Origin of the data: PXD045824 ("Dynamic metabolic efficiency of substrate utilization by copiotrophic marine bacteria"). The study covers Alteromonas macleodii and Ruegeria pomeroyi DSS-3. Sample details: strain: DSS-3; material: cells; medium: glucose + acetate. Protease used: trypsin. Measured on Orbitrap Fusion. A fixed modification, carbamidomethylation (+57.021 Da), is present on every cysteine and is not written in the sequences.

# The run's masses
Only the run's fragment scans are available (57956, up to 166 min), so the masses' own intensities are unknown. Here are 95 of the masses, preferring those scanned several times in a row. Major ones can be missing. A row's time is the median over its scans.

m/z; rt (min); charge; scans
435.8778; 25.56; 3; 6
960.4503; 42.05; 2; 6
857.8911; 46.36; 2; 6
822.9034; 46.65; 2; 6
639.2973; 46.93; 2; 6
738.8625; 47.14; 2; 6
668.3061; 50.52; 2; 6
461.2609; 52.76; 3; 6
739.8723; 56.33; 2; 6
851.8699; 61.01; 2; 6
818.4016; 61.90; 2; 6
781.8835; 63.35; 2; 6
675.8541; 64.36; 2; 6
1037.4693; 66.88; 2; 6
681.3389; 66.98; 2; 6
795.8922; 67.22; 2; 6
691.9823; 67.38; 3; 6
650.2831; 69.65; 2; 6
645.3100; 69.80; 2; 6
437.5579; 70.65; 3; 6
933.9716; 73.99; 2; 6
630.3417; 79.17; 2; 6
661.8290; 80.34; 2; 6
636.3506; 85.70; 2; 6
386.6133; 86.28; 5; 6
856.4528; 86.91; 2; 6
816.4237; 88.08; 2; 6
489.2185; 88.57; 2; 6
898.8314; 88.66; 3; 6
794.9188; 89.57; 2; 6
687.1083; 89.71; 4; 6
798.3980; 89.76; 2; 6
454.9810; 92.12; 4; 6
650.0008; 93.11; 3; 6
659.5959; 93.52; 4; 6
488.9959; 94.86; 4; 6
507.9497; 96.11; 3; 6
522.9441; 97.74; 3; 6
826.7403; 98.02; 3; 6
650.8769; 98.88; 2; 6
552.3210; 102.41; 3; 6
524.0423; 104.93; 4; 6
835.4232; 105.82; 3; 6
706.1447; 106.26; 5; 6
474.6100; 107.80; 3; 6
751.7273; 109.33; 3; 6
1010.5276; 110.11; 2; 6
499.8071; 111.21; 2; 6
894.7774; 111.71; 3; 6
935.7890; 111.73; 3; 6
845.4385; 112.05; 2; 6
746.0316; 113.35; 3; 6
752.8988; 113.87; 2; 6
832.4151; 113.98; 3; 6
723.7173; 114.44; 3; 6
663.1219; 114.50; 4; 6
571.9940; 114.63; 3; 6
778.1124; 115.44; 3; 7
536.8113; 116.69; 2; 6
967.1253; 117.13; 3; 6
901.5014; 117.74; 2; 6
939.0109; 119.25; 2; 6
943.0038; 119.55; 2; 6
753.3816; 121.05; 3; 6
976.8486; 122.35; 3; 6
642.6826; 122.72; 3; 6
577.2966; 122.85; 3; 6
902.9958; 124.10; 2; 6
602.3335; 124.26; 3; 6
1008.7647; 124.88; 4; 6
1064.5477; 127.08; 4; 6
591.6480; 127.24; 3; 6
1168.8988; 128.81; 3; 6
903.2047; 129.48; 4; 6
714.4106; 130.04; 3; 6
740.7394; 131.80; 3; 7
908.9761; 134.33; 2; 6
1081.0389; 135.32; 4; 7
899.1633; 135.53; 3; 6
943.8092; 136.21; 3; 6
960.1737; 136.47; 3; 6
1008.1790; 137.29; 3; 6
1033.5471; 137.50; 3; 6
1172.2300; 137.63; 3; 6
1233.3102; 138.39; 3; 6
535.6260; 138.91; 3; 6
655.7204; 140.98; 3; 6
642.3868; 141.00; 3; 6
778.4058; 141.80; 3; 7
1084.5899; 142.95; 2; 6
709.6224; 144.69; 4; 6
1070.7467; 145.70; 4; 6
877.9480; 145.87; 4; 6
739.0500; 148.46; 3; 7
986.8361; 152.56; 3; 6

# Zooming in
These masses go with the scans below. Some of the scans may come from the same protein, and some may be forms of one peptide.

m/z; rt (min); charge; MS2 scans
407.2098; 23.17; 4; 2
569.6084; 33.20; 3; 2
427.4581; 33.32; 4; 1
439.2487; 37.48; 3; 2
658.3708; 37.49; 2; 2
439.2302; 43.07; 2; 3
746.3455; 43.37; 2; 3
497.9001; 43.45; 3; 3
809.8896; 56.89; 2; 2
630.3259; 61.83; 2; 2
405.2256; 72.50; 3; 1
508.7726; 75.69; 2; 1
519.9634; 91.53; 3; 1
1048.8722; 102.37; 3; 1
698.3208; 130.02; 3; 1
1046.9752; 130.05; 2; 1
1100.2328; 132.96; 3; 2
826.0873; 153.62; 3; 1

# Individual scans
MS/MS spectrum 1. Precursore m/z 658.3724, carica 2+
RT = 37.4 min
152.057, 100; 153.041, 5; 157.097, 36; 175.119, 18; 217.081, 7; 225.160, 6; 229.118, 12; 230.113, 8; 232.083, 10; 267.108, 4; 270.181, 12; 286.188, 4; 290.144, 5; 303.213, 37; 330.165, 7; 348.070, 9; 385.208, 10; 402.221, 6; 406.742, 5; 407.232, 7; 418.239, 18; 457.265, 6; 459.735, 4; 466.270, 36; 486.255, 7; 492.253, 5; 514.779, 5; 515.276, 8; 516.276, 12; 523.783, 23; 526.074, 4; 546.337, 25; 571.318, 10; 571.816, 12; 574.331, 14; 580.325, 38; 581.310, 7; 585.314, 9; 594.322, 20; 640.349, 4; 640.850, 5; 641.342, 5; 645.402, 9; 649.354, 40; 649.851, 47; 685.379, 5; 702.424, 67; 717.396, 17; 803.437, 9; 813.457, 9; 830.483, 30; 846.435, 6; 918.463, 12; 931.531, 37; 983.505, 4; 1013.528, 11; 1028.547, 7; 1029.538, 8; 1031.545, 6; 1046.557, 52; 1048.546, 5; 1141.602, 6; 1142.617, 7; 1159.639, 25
Peak annotations: b2 at 157.097, int DT at 217.081, int LD at 229.118, int TQ at 230.113, b3 at 270.181, y2-NH3 at 286.188, y2 at 303.213, int LDT at 330.165, b4 at 385.208, y7-H2O++ at 406.742, y7-NH3++ at 407.232, y3 at 418.239, y8-H2O++ at 457.265, y8++ at 466.270, b5 at 486.255, y9-H2O++ at 514.779, y9++ at 523.783, y4 at 546.337, y10-H2O++ at 571.318, y10-NH3++ at 571.816, y10++ at 580.325, b11++ at 585.314, y5 at 645.402, prec-NH3++ at 649.851, y6 at 702.424, y7-NH3 at 813.457, y7 at 830.483, y8 at 931.531, b10 at 1013.528, y9-H2O at 1028.547, y9-NH3 at 1029.538, y9 at 1046.557, y10-NH3 at 1142.617, y10 at 1159.639
Top hit: GVLDTQGVKDRK 99%

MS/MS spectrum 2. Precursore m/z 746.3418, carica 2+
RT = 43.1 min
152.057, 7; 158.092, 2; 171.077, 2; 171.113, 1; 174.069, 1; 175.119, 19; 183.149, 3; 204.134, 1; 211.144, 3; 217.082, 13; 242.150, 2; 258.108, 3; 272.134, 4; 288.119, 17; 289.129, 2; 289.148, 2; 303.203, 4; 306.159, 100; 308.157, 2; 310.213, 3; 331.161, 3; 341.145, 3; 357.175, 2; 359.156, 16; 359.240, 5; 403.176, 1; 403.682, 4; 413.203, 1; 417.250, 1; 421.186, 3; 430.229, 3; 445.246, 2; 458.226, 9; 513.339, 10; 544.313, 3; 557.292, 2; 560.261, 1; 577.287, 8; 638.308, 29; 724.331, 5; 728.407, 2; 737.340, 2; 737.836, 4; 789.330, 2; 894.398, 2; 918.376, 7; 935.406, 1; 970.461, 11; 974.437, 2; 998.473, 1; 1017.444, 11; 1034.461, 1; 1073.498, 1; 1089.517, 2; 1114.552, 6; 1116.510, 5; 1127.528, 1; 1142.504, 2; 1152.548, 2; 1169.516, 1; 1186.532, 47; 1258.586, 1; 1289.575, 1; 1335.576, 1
Peak annotations: y1-NH3 at 158.092, int AV at 171.113, y1 at 175.119, b2 at 217.082, int AAV at 242.150, int DAA at 258.108, int DR at 272.134, b3 at 288.119, y2 at 306.159, a4 at 331.161, b4-H2O at 341.145, int DAAV at 357.175, b4 at 359.156, y3-H2O at 403.176, y6++ at 403.682, y3 at 421.186, a5 at 430.229, b5 at 458.226, b6 at 557.292, y4-NH3 at 560.261, y4 at 577.287, y11++ at 638.308, prec-H2O++ at 737.340, prec-NH3++ at 737.836, y6-NH3 at 789.330, y7-NH3 at 918.376, y7 at 935.406, y8-NH3 at 1017.444, y8 at 1034.461, y9-NH3 at 1116.510, b11-NH3 at 1169.516, b11 at 1186.532, y11-NH3 at 1258.586
Top hit: TDAAVVENDRDMR 90%

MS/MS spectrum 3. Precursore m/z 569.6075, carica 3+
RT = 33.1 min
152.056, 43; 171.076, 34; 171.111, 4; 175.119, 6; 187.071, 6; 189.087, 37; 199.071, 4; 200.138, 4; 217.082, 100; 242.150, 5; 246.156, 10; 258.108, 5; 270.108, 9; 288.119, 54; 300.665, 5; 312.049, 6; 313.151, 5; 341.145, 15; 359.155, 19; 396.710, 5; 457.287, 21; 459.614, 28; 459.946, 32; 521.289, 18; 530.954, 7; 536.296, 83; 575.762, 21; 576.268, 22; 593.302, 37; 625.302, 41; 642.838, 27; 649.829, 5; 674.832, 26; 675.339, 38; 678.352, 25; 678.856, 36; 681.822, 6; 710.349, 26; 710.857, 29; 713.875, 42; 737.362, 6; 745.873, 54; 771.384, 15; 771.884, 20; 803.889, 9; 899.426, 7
Relative to scan 2, this peptide measures about 215.13 Da heavier. Recurring here: that scan's b2, b3 and b4. Moved by the same mass, divided by the ion's charge: scan 2's y2 to 521.289 (y4 here), y11++ to 745.873 (y13++ here).
Peak annotations: int AV at 171.111, int DA at 187.071, a2 at 189.087, b2-H2O at 199.071, y2-H2O at 200.138, b2 at 217.082, int AAV at 242.150, int DAA at 258.108, b3-H2O at 270.108, b3 at 288.119, b4-H2O at 341.145, b4 at 359.155, y6++ at 396.710, y4-CH4SO at 457.287, y4 at 521.289, y9++ at 575.762, y9++ isotope at 576.268, y10-CH4SO++ at 593.302, y10++ at 625.302, y11-CH4SO++ at 642.838, y11++ at 674.832, y11++ isotope at 675.339, y12-CH4SO++ at 678.352, y12-CH4SO++ isotope at 678.856, y12++ at 710.349, y12++ isotope at 710.857, y13-CH4SO++ at 713.875, y13-NH3++ at 737.362, y13++ at 745.873
Top hit: TDAAVVENDRDM[Oxidation]RAK 99%

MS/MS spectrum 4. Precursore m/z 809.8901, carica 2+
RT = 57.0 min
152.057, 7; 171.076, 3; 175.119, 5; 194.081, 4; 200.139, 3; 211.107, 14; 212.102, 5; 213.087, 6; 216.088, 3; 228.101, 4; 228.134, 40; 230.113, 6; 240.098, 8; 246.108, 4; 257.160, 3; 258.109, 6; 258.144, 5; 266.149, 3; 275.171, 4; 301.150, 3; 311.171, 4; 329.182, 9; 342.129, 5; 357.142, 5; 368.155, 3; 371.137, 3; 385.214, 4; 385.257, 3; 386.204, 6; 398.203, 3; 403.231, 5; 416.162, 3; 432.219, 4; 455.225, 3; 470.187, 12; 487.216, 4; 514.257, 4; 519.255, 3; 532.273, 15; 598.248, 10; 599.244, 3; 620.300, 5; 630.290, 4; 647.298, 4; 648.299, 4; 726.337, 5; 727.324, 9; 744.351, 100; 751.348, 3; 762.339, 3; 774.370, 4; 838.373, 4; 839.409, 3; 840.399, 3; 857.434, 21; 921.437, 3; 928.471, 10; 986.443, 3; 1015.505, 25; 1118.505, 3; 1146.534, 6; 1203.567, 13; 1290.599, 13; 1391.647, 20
Peak annotations: a2 at 200.139, b2-NH3 at 211.107, int QT-H2O at 212.102, int PD at 213.087, b2 at 228.134, int QT at 230.113, int TSG at 246.108, y2-H2O at 257.160, y2-NH3 at 258.144, y2 at 275.171, b3-H2O at 311.171, b3 at 329.182, int PDE at 342.129, y3-NH3 at 386.204, b4-H2O at 398.203, y3 at 403.231, b5-H2O at 455.225, int PDEQ at 470.187, y4-H2O at 514.257, y4 at 532.273, int PDEQQ at 598.248, y5 at 647.298, y6-H2O at 726.337, y6-NH3 at 727.324, y6 at 744.351, y14-H2O++ at 751.348, b8 at 762.339, y7 at 857.434, y8 at 928.471, y9 at 1015.505, y11 at 1203.567, y12 at 1290.599, y13 at 1391.647
Top hit: VQTSGMSALPDEQQK 99%
Probable co-eluting peptide: EQMDQFAM[Oxidation]TSQER/2 at m/z 808.84, with y1 at 175.119, b2 at 258.109, y3 at 432.219, y4 at 519.255, y5 at 620.300, y7 at 838.373

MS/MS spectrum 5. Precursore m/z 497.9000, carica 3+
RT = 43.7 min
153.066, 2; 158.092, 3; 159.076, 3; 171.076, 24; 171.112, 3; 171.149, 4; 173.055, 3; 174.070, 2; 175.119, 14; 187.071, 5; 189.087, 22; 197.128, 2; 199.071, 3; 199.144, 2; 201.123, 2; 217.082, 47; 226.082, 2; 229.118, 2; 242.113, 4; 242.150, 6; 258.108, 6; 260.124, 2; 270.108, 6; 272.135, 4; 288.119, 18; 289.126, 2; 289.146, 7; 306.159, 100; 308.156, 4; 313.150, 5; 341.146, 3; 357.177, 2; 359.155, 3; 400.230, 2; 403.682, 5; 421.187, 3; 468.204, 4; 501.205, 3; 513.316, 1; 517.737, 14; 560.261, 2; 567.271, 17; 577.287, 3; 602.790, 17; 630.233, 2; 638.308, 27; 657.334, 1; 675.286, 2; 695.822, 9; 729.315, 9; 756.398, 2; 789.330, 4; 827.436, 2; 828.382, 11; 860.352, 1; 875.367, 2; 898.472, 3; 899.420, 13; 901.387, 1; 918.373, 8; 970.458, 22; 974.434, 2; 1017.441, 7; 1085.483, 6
The same neutral mass as scan 2, in a different charge state. The peaks in common include scan 2's b3, b4, y1, y2, y3, y4, y6++ and y11++.
Peak annotations: y1-NH3 at 158.092, int DA-CO at 159.076, int AV at 171.112, int VV-CO at 171.149, y1 at 175.119, int DA at 187.071, a2 at 189.087, b2-H2O at 199.071, int VV at 199.144, int VE-CO at 201.123, b2 at 217.082, int VE at 229.118, int AAV at 242.150, int DAA at 258.108, a3 at 260.124, b3-H2O at 270.108, int DR at 272.135, b3 at 288.119, y4++ at 289.146, y2 at 306.159, b4-H2O at 341.146, int DAAV at 357.177, b4 at 359.155, y6++ at 403.682, y3 at 421.187, y7++ at 468.204, int NDRD at 501.205, y8++ at 517.737, y4-NH3 at 560.261, y9++ at 567.271, y4 at 577.287, y10++ at 602.790, y11++ at 638.308, y5-NH3 at 675.286, y12++ at 695.822, y6-NH3 at 789.330, y7-NH3 at 918.373, y8-NH3 at 1017.441
Top hit: TDAAVVENDRDMR 99%

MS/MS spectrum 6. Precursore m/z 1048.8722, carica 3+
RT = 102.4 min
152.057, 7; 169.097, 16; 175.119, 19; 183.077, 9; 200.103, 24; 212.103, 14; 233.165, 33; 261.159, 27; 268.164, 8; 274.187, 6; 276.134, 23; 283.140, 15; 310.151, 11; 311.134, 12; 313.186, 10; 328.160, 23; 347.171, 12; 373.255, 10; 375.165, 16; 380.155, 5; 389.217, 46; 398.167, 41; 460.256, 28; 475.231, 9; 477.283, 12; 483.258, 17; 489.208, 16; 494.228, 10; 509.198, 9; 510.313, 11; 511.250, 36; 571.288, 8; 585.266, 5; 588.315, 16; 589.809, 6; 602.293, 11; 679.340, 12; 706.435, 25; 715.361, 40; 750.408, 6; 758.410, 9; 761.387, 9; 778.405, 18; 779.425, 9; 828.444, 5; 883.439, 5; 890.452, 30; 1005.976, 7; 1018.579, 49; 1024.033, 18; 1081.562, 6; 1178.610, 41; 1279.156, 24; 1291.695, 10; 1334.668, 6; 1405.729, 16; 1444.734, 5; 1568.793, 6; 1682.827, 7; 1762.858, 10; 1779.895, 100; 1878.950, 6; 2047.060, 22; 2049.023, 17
Peak annotations: int PA at 169.097, y1 at 175.119, int QA at 200.103, int PN at 212.103, a2 at 233.165, b2 at 261.159, int PAV at 268.164, y2 at 274.187, int FQ at 276.134, int PAN at 283.140, int QAQ at 328.160, int FQA at 347.171, y3 at 373.255, int PNY at 375.165, b3 at 389.217, int PAND at 398.167, b4 at 460.256, int FQAQ at 475.231, int PNYN at 489.208, y4 at 510.313, int PANDL at 511.250, b5-NH3 at 571.288, b5 at 588.315, y10++ at 589.809, int PNYNI at 602.293, y6 at 706.435, y15++ at 890.452, y9 at 1018.579, y18++ at 1024.033, y10 at 1178.610, y23++ at 1279.156, y11 at 1291.695, y24-NH3++ at 1334.668, y12 at 1405.729, y13 at 1568.793, y14 at 1682.827, y15-NH3 at 1762.858, y15 at 1779.895, y16 at 1878.950, y18 at 2047.060
Top hit: LFQAQPANDLPAVPNYNICPTNPVHVVR 99%

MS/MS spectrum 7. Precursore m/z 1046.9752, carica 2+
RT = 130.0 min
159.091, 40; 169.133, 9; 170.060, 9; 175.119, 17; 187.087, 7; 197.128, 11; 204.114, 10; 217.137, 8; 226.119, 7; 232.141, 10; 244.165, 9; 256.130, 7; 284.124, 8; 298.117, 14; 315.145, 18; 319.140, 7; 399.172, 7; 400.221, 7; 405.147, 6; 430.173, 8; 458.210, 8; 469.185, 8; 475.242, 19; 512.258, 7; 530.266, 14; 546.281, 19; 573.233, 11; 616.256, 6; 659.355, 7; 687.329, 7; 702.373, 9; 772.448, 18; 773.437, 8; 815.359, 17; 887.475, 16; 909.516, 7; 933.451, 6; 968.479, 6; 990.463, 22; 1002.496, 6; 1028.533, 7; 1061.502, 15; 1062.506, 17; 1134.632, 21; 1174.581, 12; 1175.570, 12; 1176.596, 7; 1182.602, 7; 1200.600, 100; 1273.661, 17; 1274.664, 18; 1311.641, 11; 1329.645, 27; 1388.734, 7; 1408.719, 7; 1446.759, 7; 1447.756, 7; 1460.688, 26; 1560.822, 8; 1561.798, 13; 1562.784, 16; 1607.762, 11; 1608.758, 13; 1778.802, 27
Peak annotations: W immonium at 159.091, y1 at 175.119, y2 at 232.141, b2-NH3 at 298.117, b2 at 315.145, int GNF at 319.140, y4-NH3 at 458.210, b4-NH3 at 469.185, y4 at 475.242, y5 at 546.281, b5-NH3 at 616.256, y6 at 659.355, y7 at 772.448, y8 at 887.475, y9 at 1002.496, y11-H2O at 1182.602, y11 at 1200.600, y12-H2O at 1311.641, y12 at 1329.645, y13 at 1460.688, y14 at 1607.762, y14 isotope at 1608.758, y16 at 1778.802
Top hit: WQGNFMEPTDDLLAGWGR 90%
Probable co-eluting peptide: SVSMADLIVLAGCAGVEQAAK/2 at m/z 1045.54, with y9 at 933.451, y10 at 990.463, y11 at 1061.502, y13 at 1273.661

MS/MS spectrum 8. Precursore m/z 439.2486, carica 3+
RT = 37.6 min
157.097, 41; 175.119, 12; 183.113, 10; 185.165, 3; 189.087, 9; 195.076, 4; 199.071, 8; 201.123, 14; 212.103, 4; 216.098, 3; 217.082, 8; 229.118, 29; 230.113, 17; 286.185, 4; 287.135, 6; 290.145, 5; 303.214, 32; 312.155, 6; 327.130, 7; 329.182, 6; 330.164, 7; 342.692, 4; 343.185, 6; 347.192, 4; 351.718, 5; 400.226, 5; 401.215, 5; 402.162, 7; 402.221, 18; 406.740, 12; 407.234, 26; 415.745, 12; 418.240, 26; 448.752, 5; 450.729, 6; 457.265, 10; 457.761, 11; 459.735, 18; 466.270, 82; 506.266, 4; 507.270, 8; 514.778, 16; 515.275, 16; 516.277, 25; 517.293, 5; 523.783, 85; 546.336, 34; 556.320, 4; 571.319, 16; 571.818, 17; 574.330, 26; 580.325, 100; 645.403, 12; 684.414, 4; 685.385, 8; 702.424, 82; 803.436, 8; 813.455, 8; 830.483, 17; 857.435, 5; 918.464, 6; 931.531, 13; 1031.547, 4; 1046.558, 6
Same neutral mass as scan 1, at another charge and at about the same time. The peaks in common include that scan's y5, y6, y7, y8, y8++, y9, y9++ and y10++.
Peak annotations: b2 at 157.097, int DT-CO at 189.087, int DT-H2O at 199.071, int LD-CO at 201.123, int TQ-H2O at 212.103, int DT at 217.082, int LD at 229.118, int TQ at 230.113, y2-NH3 at 286.185, int TQG at 287.135, y2 at 303.214, int LDT-H2O at 312.155, int LDT at 330.164, y6++ at 351.718, y3-H2O at 400.226, y3-NH3 at 401.215, int DTQG at 402.162, y7-H2O++ at 406.740, y7-NH3++ at 407.234, y7++ at 415.745, y3 at 418.240, y8-H2O++ at 457.265, y8++ at 466.270, b10++ at 507.270, y9-H2O++ at 514.778, y9-H2O++ isotope at 515.275, y9++ at 523.783, y4 at 546.336, y10-H2O++ at 571.319, y10-H2O++ isotope at 571.818, y10++ at 580.325, y5 at 645.403, y6-H2O at 684.414, y6 at 702.424, y7-NH3 at 813.455, y7 at 830.483, y8 at 931.531, y9 at 1046.558
Top hit: GVLDTQGVKDRK 99%

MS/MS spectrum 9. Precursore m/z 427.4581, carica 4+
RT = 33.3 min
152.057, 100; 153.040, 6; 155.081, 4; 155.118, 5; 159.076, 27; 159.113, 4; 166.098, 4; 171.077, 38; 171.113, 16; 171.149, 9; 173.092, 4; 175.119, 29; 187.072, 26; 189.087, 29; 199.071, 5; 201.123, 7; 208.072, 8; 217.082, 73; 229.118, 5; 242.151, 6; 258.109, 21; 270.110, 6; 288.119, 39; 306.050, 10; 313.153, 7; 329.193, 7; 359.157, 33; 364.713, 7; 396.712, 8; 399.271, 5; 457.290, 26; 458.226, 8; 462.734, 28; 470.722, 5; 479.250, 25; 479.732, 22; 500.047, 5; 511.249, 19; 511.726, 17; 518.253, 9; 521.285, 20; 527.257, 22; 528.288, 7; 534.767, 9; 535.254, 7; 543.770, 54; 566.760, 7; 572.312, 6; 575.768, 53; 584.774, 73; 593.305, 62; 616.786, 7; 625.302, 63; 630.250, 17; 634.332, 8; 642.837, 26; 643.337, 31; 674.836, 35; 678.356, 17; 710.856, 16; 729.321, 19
Same neutral mass as scan 3, in a different charge state and at about the same time. The peaks in common include that scan's b2, b3, b4, y4, y6++, y9++, y10++ and y11++.
Peak annotations: a2 at 189.087, b2-H2O at 199.071, y2-NH3 at 201.123, b2 at 217.082, int AAV at 242.151, int DAA at 258.109, b3-H2O at 270.110, b3 at 288.119, b4 at 359.157, y6-CH4SO++ at 364.713, y6++ at 396.712, y4-CH4SO at 457.290, b5 at 458.226, y8-CH4SO++ at 479.250, y8++ at 511.249, y4 at 521.285, b10-H2O++ at 527.257, y9-CH4SO++ at 543.770, y9-H2O++ at 566.760, y5-CH4SO at 572.312, y9++ at 575.768, y10-CH4SO++ at 593.305, y10-NH3++ at 616.786, y10++ at 625.302, y11-CH4SO++ at 642.837, y11-CH4SO++ isotope at 643.337, y11++ at 674.836
Top hit: TDAAVVENDRDM[Oxidation]RAK 99%

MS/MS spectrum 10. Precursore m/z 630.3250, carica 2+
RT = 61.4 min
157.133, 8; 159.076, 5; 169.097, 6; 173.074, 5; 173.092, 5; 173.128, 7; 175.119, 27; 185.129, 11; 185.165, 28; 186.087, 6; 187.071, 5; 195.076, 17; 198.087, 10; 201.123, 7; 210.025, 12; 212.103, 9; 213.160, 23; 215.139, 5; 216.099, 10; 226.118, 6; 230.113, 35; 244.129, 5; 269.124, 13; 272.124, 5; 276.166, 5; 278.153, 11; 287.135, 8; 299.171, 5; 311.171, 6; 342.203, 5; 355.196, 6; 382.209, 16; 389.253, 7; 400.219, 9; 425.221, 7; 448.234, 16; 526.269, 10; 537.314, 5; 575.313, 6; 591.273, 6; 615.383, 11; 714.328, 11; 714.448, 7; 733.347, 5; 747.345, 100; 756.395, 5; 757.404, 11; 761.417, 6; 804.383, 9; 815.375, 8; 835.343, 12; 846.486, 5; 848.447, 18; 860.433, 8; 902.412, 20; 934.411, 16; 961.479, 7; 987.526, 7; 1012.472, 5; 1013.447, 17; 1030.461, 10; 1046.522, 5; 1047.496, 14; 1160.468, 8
Peak annotations: a2 at 157.133, y1 at 175.119, b2 at 185.129, int ANT-H2O at 269.124, int ANT at 287.135, b3 at 299.171, b4-H2O at 382.209, b4 at 400.219, y4 at 448.234, y7 at 747.345, y8 at 860.433, y9 at 961.479
Top hit: IANTLPSDAMAR 99%

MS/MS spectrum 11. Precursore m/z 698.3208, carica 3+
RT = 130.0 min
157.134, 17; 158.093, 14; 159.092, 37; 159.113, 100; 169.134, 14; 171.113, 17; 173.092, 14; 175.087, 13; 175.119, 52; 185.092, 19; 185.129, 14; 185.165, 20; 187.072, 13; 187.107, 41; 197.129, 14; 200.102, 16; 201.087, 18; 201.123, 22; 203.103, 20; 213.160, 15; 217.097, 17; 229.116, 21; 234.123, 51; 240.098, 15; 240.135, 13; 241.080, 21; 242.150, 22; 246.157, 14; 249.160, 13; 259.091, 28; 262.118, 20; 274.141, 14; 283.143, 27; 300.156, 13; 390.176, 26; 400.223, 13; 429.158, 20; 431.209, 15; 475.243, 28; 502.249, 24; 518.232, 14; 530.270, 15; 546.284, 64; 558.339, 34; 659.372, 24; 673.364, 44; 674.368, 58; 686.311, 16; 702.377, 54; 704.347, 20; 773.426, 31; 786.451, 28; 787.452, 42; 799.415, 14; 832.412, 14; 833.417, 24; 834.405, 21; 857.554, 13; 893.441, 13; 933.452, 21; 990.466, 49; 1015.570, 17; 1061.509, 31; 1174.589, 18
The same neutral mass as scan 7, in a different charge state and at about the same time. Recurring here: that scan's y1, y4 and y5.
Peak annotations: y1-NH3 at 158.093, W immonium at 159.092, y1 at 175.119, y4 at 475.243, y5 at 546.284, y6 at 659.372
Top hit: WQGNFMEPTDDLLAGWGR 60%; alternatively anything else 40%

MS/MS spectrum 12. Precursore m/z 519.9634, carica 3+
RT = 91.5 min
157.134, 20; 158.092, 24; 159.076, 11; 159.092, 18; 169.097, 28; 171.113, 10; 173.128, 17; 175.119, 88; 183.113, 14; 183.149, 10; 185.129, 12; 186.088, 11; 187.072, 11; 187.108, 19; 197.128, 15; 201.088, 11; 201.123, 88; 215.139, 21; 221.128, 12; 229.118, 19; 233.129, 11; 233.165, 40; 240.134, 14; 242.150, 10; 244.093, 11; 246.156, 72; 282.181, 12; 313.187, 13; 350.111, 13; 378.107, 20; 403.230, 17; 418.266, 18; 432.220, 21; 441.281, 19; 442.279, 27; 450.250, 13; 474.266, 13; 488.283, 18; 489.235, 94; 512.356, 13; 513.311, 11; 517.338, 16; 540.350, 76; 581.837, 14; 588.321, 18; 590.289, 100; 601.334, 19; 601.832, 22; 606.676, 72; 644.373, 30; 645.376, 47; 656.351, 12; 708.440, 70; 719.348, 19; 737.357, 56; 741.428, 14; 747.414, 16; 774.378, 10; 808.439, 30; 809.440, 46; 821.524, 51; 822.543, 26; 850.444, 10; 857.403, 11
Peak annotations: int AL-CO at 157.134, y1-NH3 at 158.092, int TG at 159.076, b2-NH3 at 169.097, int AV at 171.113, y1 at 175.119, int AL at 185.129, int GE at 187.072, int VP at 197.128, int EA at 201.088, b3-NH3 at 240.134, int GAL at 242.150, int GGE at 244.093, y2 at 246.156, int PAL at 282.181, int GALA at 313.187, y4 at 432.220, b5 at 441.281, a6 at 512.356, b6 at 540.350, y6 at 590.289, b8 at 708.440, y7-H2O at 719.348, y7 at 737.357, b9 at 821.524, y8 at 850.444
Top hit: KGALAVPALFTGGEAR 99%

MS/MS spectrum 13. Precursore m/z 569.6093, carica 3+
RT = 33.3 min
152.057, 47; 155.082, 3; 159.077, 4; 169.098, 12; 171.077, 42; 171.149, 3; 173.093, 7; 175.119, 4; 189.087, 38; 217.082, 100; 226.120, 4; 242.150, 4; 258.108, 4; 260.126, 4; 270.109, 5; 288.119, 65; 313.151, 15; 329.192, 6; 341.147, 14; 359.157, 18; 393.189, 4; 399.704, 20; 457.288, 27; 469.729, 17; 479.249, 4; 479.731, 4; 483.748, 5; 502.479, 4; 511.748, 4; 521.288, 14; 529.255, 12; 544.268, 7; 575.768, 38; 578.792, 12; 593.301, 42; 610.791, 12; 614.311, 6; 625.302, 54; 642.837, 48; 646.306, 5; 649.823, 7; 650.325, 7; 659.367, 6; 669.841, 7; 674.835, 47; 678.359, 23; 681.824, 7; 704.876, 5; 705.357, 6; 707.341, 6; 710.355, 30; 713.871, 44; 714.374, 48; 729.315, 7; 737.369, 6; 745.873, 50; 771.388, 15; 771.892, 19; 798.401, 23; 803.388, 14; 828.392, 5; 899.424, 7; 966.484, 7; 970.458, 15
The same neutral mass as scan 9, in a different charge state and at about the same time. Shared peaks include scan 9's b2, b3, b4, y4, y9++, y10++ and y11++.
Peak annotations: a2 at 189.087, b2 at 217.082, int AAV at 242.150, int DAA at 258.108, a3 at 260.126, b3-H2O at 270.109, b3 at 288.119, b4-H2O at 341.147, b4 at 359.157, y4-CH4SO at 457.288, y4 at 521.288, y9++ at 575.768, y10-CH4SO++ at 593.301, y10++ at 625.302, y11-CH4SO++ at 642.837, y11++ at 674.835, y12-CH4SO++ at 678.359, y12++ at 710.355, y13-CH4SO++ at 713.871, y13-CH4SO++ isotope at 714.374, y13++ at 745.873, y14-CH4SO++ at 771.388, y14-CH4SO++ isotope at 771.892, y14++ at 803.388
Top hit: TDAAVVENDRDM[Oxidation]RAK 99%

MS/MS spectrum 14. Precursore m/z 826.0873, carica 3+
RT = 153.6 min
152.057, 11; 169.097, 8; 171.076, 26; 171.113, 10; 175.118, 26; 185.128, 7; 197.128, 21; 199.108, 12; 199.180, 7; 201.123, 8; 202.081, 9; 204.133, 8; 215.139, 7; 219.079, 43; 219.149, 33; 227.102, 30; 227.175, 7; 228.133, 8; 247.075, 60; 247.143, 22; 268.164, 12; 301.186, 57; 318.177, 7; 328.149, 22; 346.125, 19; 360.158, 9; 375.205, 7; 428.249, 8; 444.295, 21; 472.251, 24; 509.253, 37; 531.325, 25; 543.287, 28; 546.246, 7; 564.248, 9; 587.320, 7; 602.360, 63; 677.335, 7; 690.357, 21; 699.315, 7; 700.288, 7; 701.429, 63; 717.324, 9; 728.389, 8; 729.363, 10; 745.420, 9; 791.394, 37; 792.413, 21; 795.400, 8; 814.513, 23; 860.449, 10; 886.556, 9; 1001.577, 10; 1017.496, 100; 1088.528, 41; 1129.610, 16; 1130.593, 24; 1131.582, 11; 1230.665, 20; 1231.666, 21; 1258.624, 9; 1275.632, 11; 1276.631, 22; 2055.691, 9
Peak annotations: int AP at 169.097, int IG at 171.113, int IA at 185.128, int PE-CO at 199.108, int IL-CO at 199.180, int LS at 201.123, int SN at 202.081, y2 at 204.133, a2 at 219.079, int PE at 227.102, int IL at 227.175, int NI at 228.133, b2 at 247.075, y3 at 301.186, int PET at 328.149, b3 at 360.158, int LSNI at 428.249, y5 at 472.251, y10++ at 509.253, y6 at 543.287, b5 at 564.248, b6 at 677.335, y7 at 690.357, y8 at 791.394, y10 at 1017.496, y11 at 1088.528, b12 at 1275.632
Top hit: DMIGFLSNILNGIAPETFAGNPGK 99%
Probable co-eluting peptide: FVEAGKLDGAAAITEDALVASGLVR/3 at m/z 825.12, with y1 at 175.118, b2 at 247.143, y4 at 444.295, y5 at 531.325, y6 at 602.360, y7 at 701.429, b7 at 745.420, y8 at 814.513, b8 at 860.449, y12 at 1230.665

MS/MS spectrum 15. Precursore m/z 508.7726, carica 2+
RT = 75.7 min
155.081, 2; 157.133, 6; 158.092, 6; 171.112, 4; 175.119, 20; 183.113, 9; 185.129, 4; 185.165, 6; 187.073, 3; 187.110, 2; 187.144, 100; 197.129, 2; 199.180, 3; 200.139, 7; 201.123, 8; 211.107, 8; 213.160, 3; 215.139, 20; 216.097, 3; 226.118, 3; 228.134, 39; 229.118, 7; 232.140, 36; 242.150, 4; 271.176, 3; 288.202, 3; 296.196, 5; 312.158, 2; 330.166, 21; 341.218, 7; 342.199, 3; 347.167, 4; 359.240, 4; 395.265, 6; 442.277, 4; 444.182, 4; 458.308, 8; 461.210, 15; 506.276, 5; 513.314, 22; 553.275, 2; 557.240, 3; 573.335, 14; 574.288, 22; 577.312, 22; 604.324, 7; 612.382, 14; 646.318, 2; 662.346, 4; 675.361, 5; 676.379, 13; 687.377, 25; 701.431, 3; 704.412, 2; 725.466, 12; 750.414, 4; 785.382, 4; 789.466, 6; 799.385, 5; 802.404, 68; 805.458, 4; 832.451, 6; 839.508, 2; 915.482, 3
Peak annotations: y1-NH3 at 158.092, y1 at 175.119, a2 at 187.144, b2-H2O at 197.129, int LD-CO at 201.123, b2 at 215.139, int LD at 229.118, y2 at 232.140, b3-H2O at 312.158, b3 at 330.166, int LDL at 342.199, y3 at 347.167, y4-NH3 at 444.182, y4 at 461.210, y5 at 574.288, y6 at 687.377, y7-NH3 at 785.382, y7 at 802.404, y8 at 915.482
Top hit: TLDLLNDGR 99%
Probable co-eluting peptide: LNLVAAM[Oxidation]IR/2 at m/z 508.80, with b2 at 228.134, y2 at 288.202, b3 at 341.218, y4 at 506.276, y5 at 577.312, y6 at 676.379, y7 at 789.466

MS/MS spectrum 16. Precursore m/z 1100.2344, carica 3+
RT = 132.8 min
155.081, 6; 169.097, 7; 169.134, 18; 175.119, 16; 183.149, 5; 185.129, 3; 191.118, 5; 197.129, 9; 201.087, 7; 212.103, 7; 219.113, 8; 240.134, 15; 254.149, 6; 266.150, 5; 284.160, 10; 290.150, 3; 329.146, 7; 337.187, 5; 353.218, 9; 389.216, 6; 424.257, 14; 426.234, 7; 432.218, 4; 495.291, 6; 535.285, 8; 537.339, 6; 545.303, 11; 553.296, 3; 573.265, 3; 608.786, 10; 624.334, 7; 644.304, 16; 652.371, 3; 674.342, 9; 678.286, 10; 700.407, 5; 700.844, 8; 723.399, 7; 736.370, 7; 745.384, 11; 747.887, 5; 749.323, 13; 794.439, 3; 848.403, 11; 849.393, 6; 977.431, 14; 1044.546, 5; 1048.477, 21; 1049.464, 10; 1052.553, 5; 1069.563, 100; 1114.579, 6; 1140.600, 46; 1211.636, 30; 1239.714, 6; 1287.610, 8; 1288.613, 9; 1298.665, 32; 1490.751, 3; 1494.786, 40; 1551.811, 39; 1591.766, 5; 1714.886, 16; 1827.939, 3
Peak annotations: int GP at 155.081, int AP at 169.097, int PV-CO at 169.134, y1 at 175.119, int AL at 185.129, a2 at 191.118, int PV at 197.129, int AE at 201.087, int PN at 212.103, b2 at 219.113, int APA at 240.134, int GPV at 254.149, int PVS-H2O at 266.150, int PVS at 284.160, b3 at 290.150, int AEQ at 329.146, int PAAL at 353.218, int PAALA at 424.257, int PVSAA at 426.234, y3 at 432.218, y9++ at 535.285, int PAALAL at 537.339, y4 at 545.303, y5 at 674.342, b6 at 678.286, y6 at 745.384, y14++ at 747.887, b7 at 749.323, b8 at 848.403, b9 at 977.431, b10 at 1048.477, y9-NH3 at 1052.553, y9 at 1069.563, y10 at 1140.600, y11 at 1211.636, b13 at 1287.610, b13 isotope at 1288.613, y12 at 1298.665, y14 at 1494.786, y15 at 1551.811, y16 at 1714.886, y17 at 1827.939
Top hit: AFAEQMAVEAPAALALYGPVSAAPNLAELQER 99%

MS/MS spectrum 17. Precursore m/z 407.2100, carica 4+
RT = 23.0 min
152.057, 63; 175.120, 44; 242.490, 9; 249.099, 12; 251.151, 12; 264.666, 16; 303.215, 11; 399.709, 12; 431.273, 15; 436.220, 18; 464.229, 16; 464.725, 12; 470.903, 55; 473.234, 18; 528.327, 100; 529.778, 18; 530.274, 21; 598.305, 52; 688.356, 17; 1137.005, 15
Peak annotations: y1 at 175.120, int HL at 251.151, y4++ at 264.666, y2 at 303.215, y3 at 431.273, y7-H2O++ at 464.229, y7-NH3++ at 464.725, y11+++ at 470.903, y7++ at 473.234, y4 at 528.327, y8++ at 529.778, y9++ at 598.305, y5 at 688.356
Top hit: SKSQHLEQCPQKR 99%

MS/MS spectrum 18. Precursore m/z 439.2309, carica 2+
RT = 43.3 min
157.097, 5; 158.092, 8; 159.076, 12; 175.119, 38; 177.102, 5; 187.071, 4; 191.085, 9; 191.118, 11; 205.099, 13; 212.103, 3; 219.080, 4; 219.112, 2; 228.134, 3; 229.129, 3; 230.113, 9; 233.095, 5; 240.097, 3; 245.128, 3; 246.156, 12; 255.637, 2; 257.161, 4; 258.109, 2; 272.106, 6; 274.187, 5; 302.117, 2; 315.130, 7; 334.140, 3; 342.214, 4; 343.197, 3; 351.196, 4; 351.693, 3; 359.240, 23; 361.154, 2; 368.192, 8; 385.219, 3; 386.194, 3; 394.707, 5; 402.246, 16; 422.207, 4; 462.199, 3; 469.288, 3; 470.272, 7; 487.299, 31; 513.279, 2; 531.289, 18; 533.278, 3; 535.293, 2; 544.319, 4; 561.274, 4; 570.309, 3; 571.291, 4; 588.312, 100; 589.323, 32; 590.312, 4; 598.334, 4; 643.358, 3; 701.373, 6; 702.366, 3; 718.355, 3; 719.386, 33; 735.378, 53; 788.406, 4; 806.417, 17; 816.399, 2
Peak annotations: y1-NH3 at 158.092, b2 at 159.076, y1 at 175.119, y2-NH3 at 229.129, y2 at 246.156, b3-H2O at 272.106, y3-NH3 at 342.214, int TQL at 343.197, y3 at 359.240, int MTQ at 361.154, y7-H2O++ at 394.707, y4-H2O at 469.288, y4-NH3 at 470.272, y4 at 487.299, y6-H2O at 701.373, y6-NH3 at 702.366, y6 at 719.386, y7-H2O at 788.406, y7 at 806.417
Top hit: ASMTQLAR 98%
Probable co-eluting peptide: AAFGEQVR/2 at m/z 439.23, with y2 at 274.187, y3 at 402.246, y4 at 531.289, y5 at 588.312, y6 at 735.378

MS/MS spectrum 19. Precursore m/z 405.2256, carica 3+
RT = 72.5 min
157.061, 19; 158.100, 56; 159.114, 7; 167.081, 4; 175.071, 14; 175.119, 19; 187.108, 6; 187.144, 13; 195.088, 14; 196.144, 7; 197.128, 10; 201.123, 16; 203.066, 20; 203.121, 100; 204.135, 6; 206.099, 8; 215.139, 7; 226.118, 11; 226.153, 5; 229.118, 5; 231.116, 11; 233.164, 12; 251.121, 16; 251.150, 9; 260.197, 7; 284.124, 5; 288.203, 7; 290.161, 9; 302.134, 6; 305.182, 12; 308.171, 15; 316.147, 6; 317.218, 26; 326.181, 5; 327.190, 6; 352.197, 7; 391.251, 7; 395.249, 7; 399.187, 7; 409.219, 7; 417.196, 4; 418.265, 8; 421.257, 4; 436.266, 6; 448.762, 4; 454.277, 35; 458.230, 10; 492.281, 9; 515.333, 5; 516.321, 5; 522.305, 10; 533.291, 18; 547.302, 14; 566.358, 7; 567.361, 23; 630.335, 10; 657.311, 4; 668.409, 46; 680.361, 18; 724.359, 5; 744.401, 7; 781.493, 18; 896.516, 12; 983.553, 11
Peak annotations: y3++ at 159.114, int SD-CO at 175.071, int VS at 187.108, int LT-CO at 187.144, int HG at 195.088, int LT-H2O at 197.128, int DL-CO at 201.123, int SD at 203.066, a2 at 203.121, int LT at 215.139, int DL at 229.118, b2 at 231.116, int LH at 251.150, y2 at 260.197, int VSD-H2O at 284.124, int VSD at 302.134, int LHG at 308.171, y3 at 317.218, int TLH at 352.197, y7++ at 391.251, int TLHG at 409.219, int SDLT at 417.196, int LHGL at 421.257, y4-H2O at 436.266, y8++ at 448.762, y4 at 454.277, y9++ at 492.281, y5 at 567.361, y6 at 668.409, y7 at 781.493, y8 at 896.516, y9 at 983.553
Top hit: MVSDLTLHGLK 99%
Probable co-eluting peptide: MFDLTGK/2 at m/z 406.20, with y2 at 204.135, y3 at 305.182, y4 at 418.265, y5 at 533.291, y6 at 680.361

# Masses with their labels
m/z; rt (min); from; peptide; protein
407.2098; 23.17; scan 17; SKSQHLEQCPQKR; rpsL
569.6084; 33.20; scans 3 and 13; TDAAVVENDRDM[Oxidation]RAK; Peptide/opine/nickel uptake family ABC transporter, periplasmic substrate-binding protein (Q5LT71)
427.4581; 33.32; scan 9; TDAAVVENDRDM[Oxidation]RAK; Peptide/opine/nickel uptake family ABC transporter, periplasmic substrate-binding protein (Q5LT71)
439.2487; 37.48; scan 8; GVLDTQGVKDRK; rpsL
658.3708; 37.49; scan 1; GVLDTQGVKDRK; rpsL
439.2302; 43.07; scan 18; ASMTQLAR; Transcriptional regulator, TetR family (Q5LVF9)
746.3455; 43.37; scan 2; TDAAVVENDRDMR; Peptide/opine/nickel uptake family ABC transporter, periplasmic substrate-binding protein (Q5LT71)
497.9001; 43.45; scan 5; TDAAVVENDRDMR; Peptide/opine/nickel uptake family ABC transporter, periplasmic substrate-binding protein (Q5LT71)
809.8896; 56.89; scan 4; VQTSGMSALPDEQQK; Transcriptional regulator, TetR family (Q5LVF9)
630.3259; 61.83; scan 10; IANTLPSDAMAR; Abasic site processing protein (Q5LPE7)
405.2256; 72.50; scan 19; MVSDLTLHGLK; Transcriptional regulator, TetR family (Q5LVF9)
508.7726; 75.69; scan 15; TLDLLNDGR; Uncharacterized protein (Q5LU06)
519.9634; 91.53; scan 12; KGALAVPALFTGGEAR; Peptidase, M16 family (Q5LNY3)
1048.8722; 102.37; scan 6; LFQAQPANDLPAVPNYNICPTNPVHVVR; Abasic site processing protein (Q5LPE7)
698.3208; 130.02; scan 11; WQGNFMEPTDDLLAGWGR (uncertain); Uncharacterized protein (Q5LU06), if the peptide is right
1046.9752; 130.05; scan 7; WQGNFMEPTDDLLAGWGR; Uncharacterized protein (Q5LU06)
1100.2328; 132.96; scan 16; AFAEQMAVEAPAALALYGPVSAAPNLAELQER; Peptidase, M16 family (Q5LNY3)
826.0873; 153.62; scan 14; DMIGFLSNILNGIAPETFAGNPGK; Transcriptional regulator, TetR family (Q5LVF9)

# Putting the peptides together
- Scans 1, 8 and 17: 2 peptides of Small ribosomal subunit protein uS12 (rpsL, Q5LMR2). These scans cover residues 19-31 and 100-111 of its 123 residues.
- Scans 2, 3, 5, 9 and 13: 2 peptides of Peptide/opine/nickel uptake family ABC transporter, periplasmic substrate-binding protein (SPO1543, Q5LT71). These scans cover residues 470-484 of its 534 residues.
- Scans 4, 14, 18 and 19: 4 peptides of Transcriptional regulator, TetR family (SPO0743, Q5LVF9). These scans cover residues 32-39, 108-122, 130-153 and 186-196 of its 198 residues.
- Scans 6 and 10: 2 peptides of Abasic site processing protein (SPO2901, Q5LPE7). These scans cover residues 5-44 of its 221 residues.
- Scans 7 and 15: 2 peptides of Uncharacterized protein (SPO1254, Q5LU06). These scans cover residues 67-84 and 147-155 of its 197 residues. Scan 11 may belong here too.
- Scans 12 and 16: 2 peptides of Peptidase, M16 family (SPO3070, Q5LNY3). These scans cover residues 213-228 and 386-417 of its 420 residues.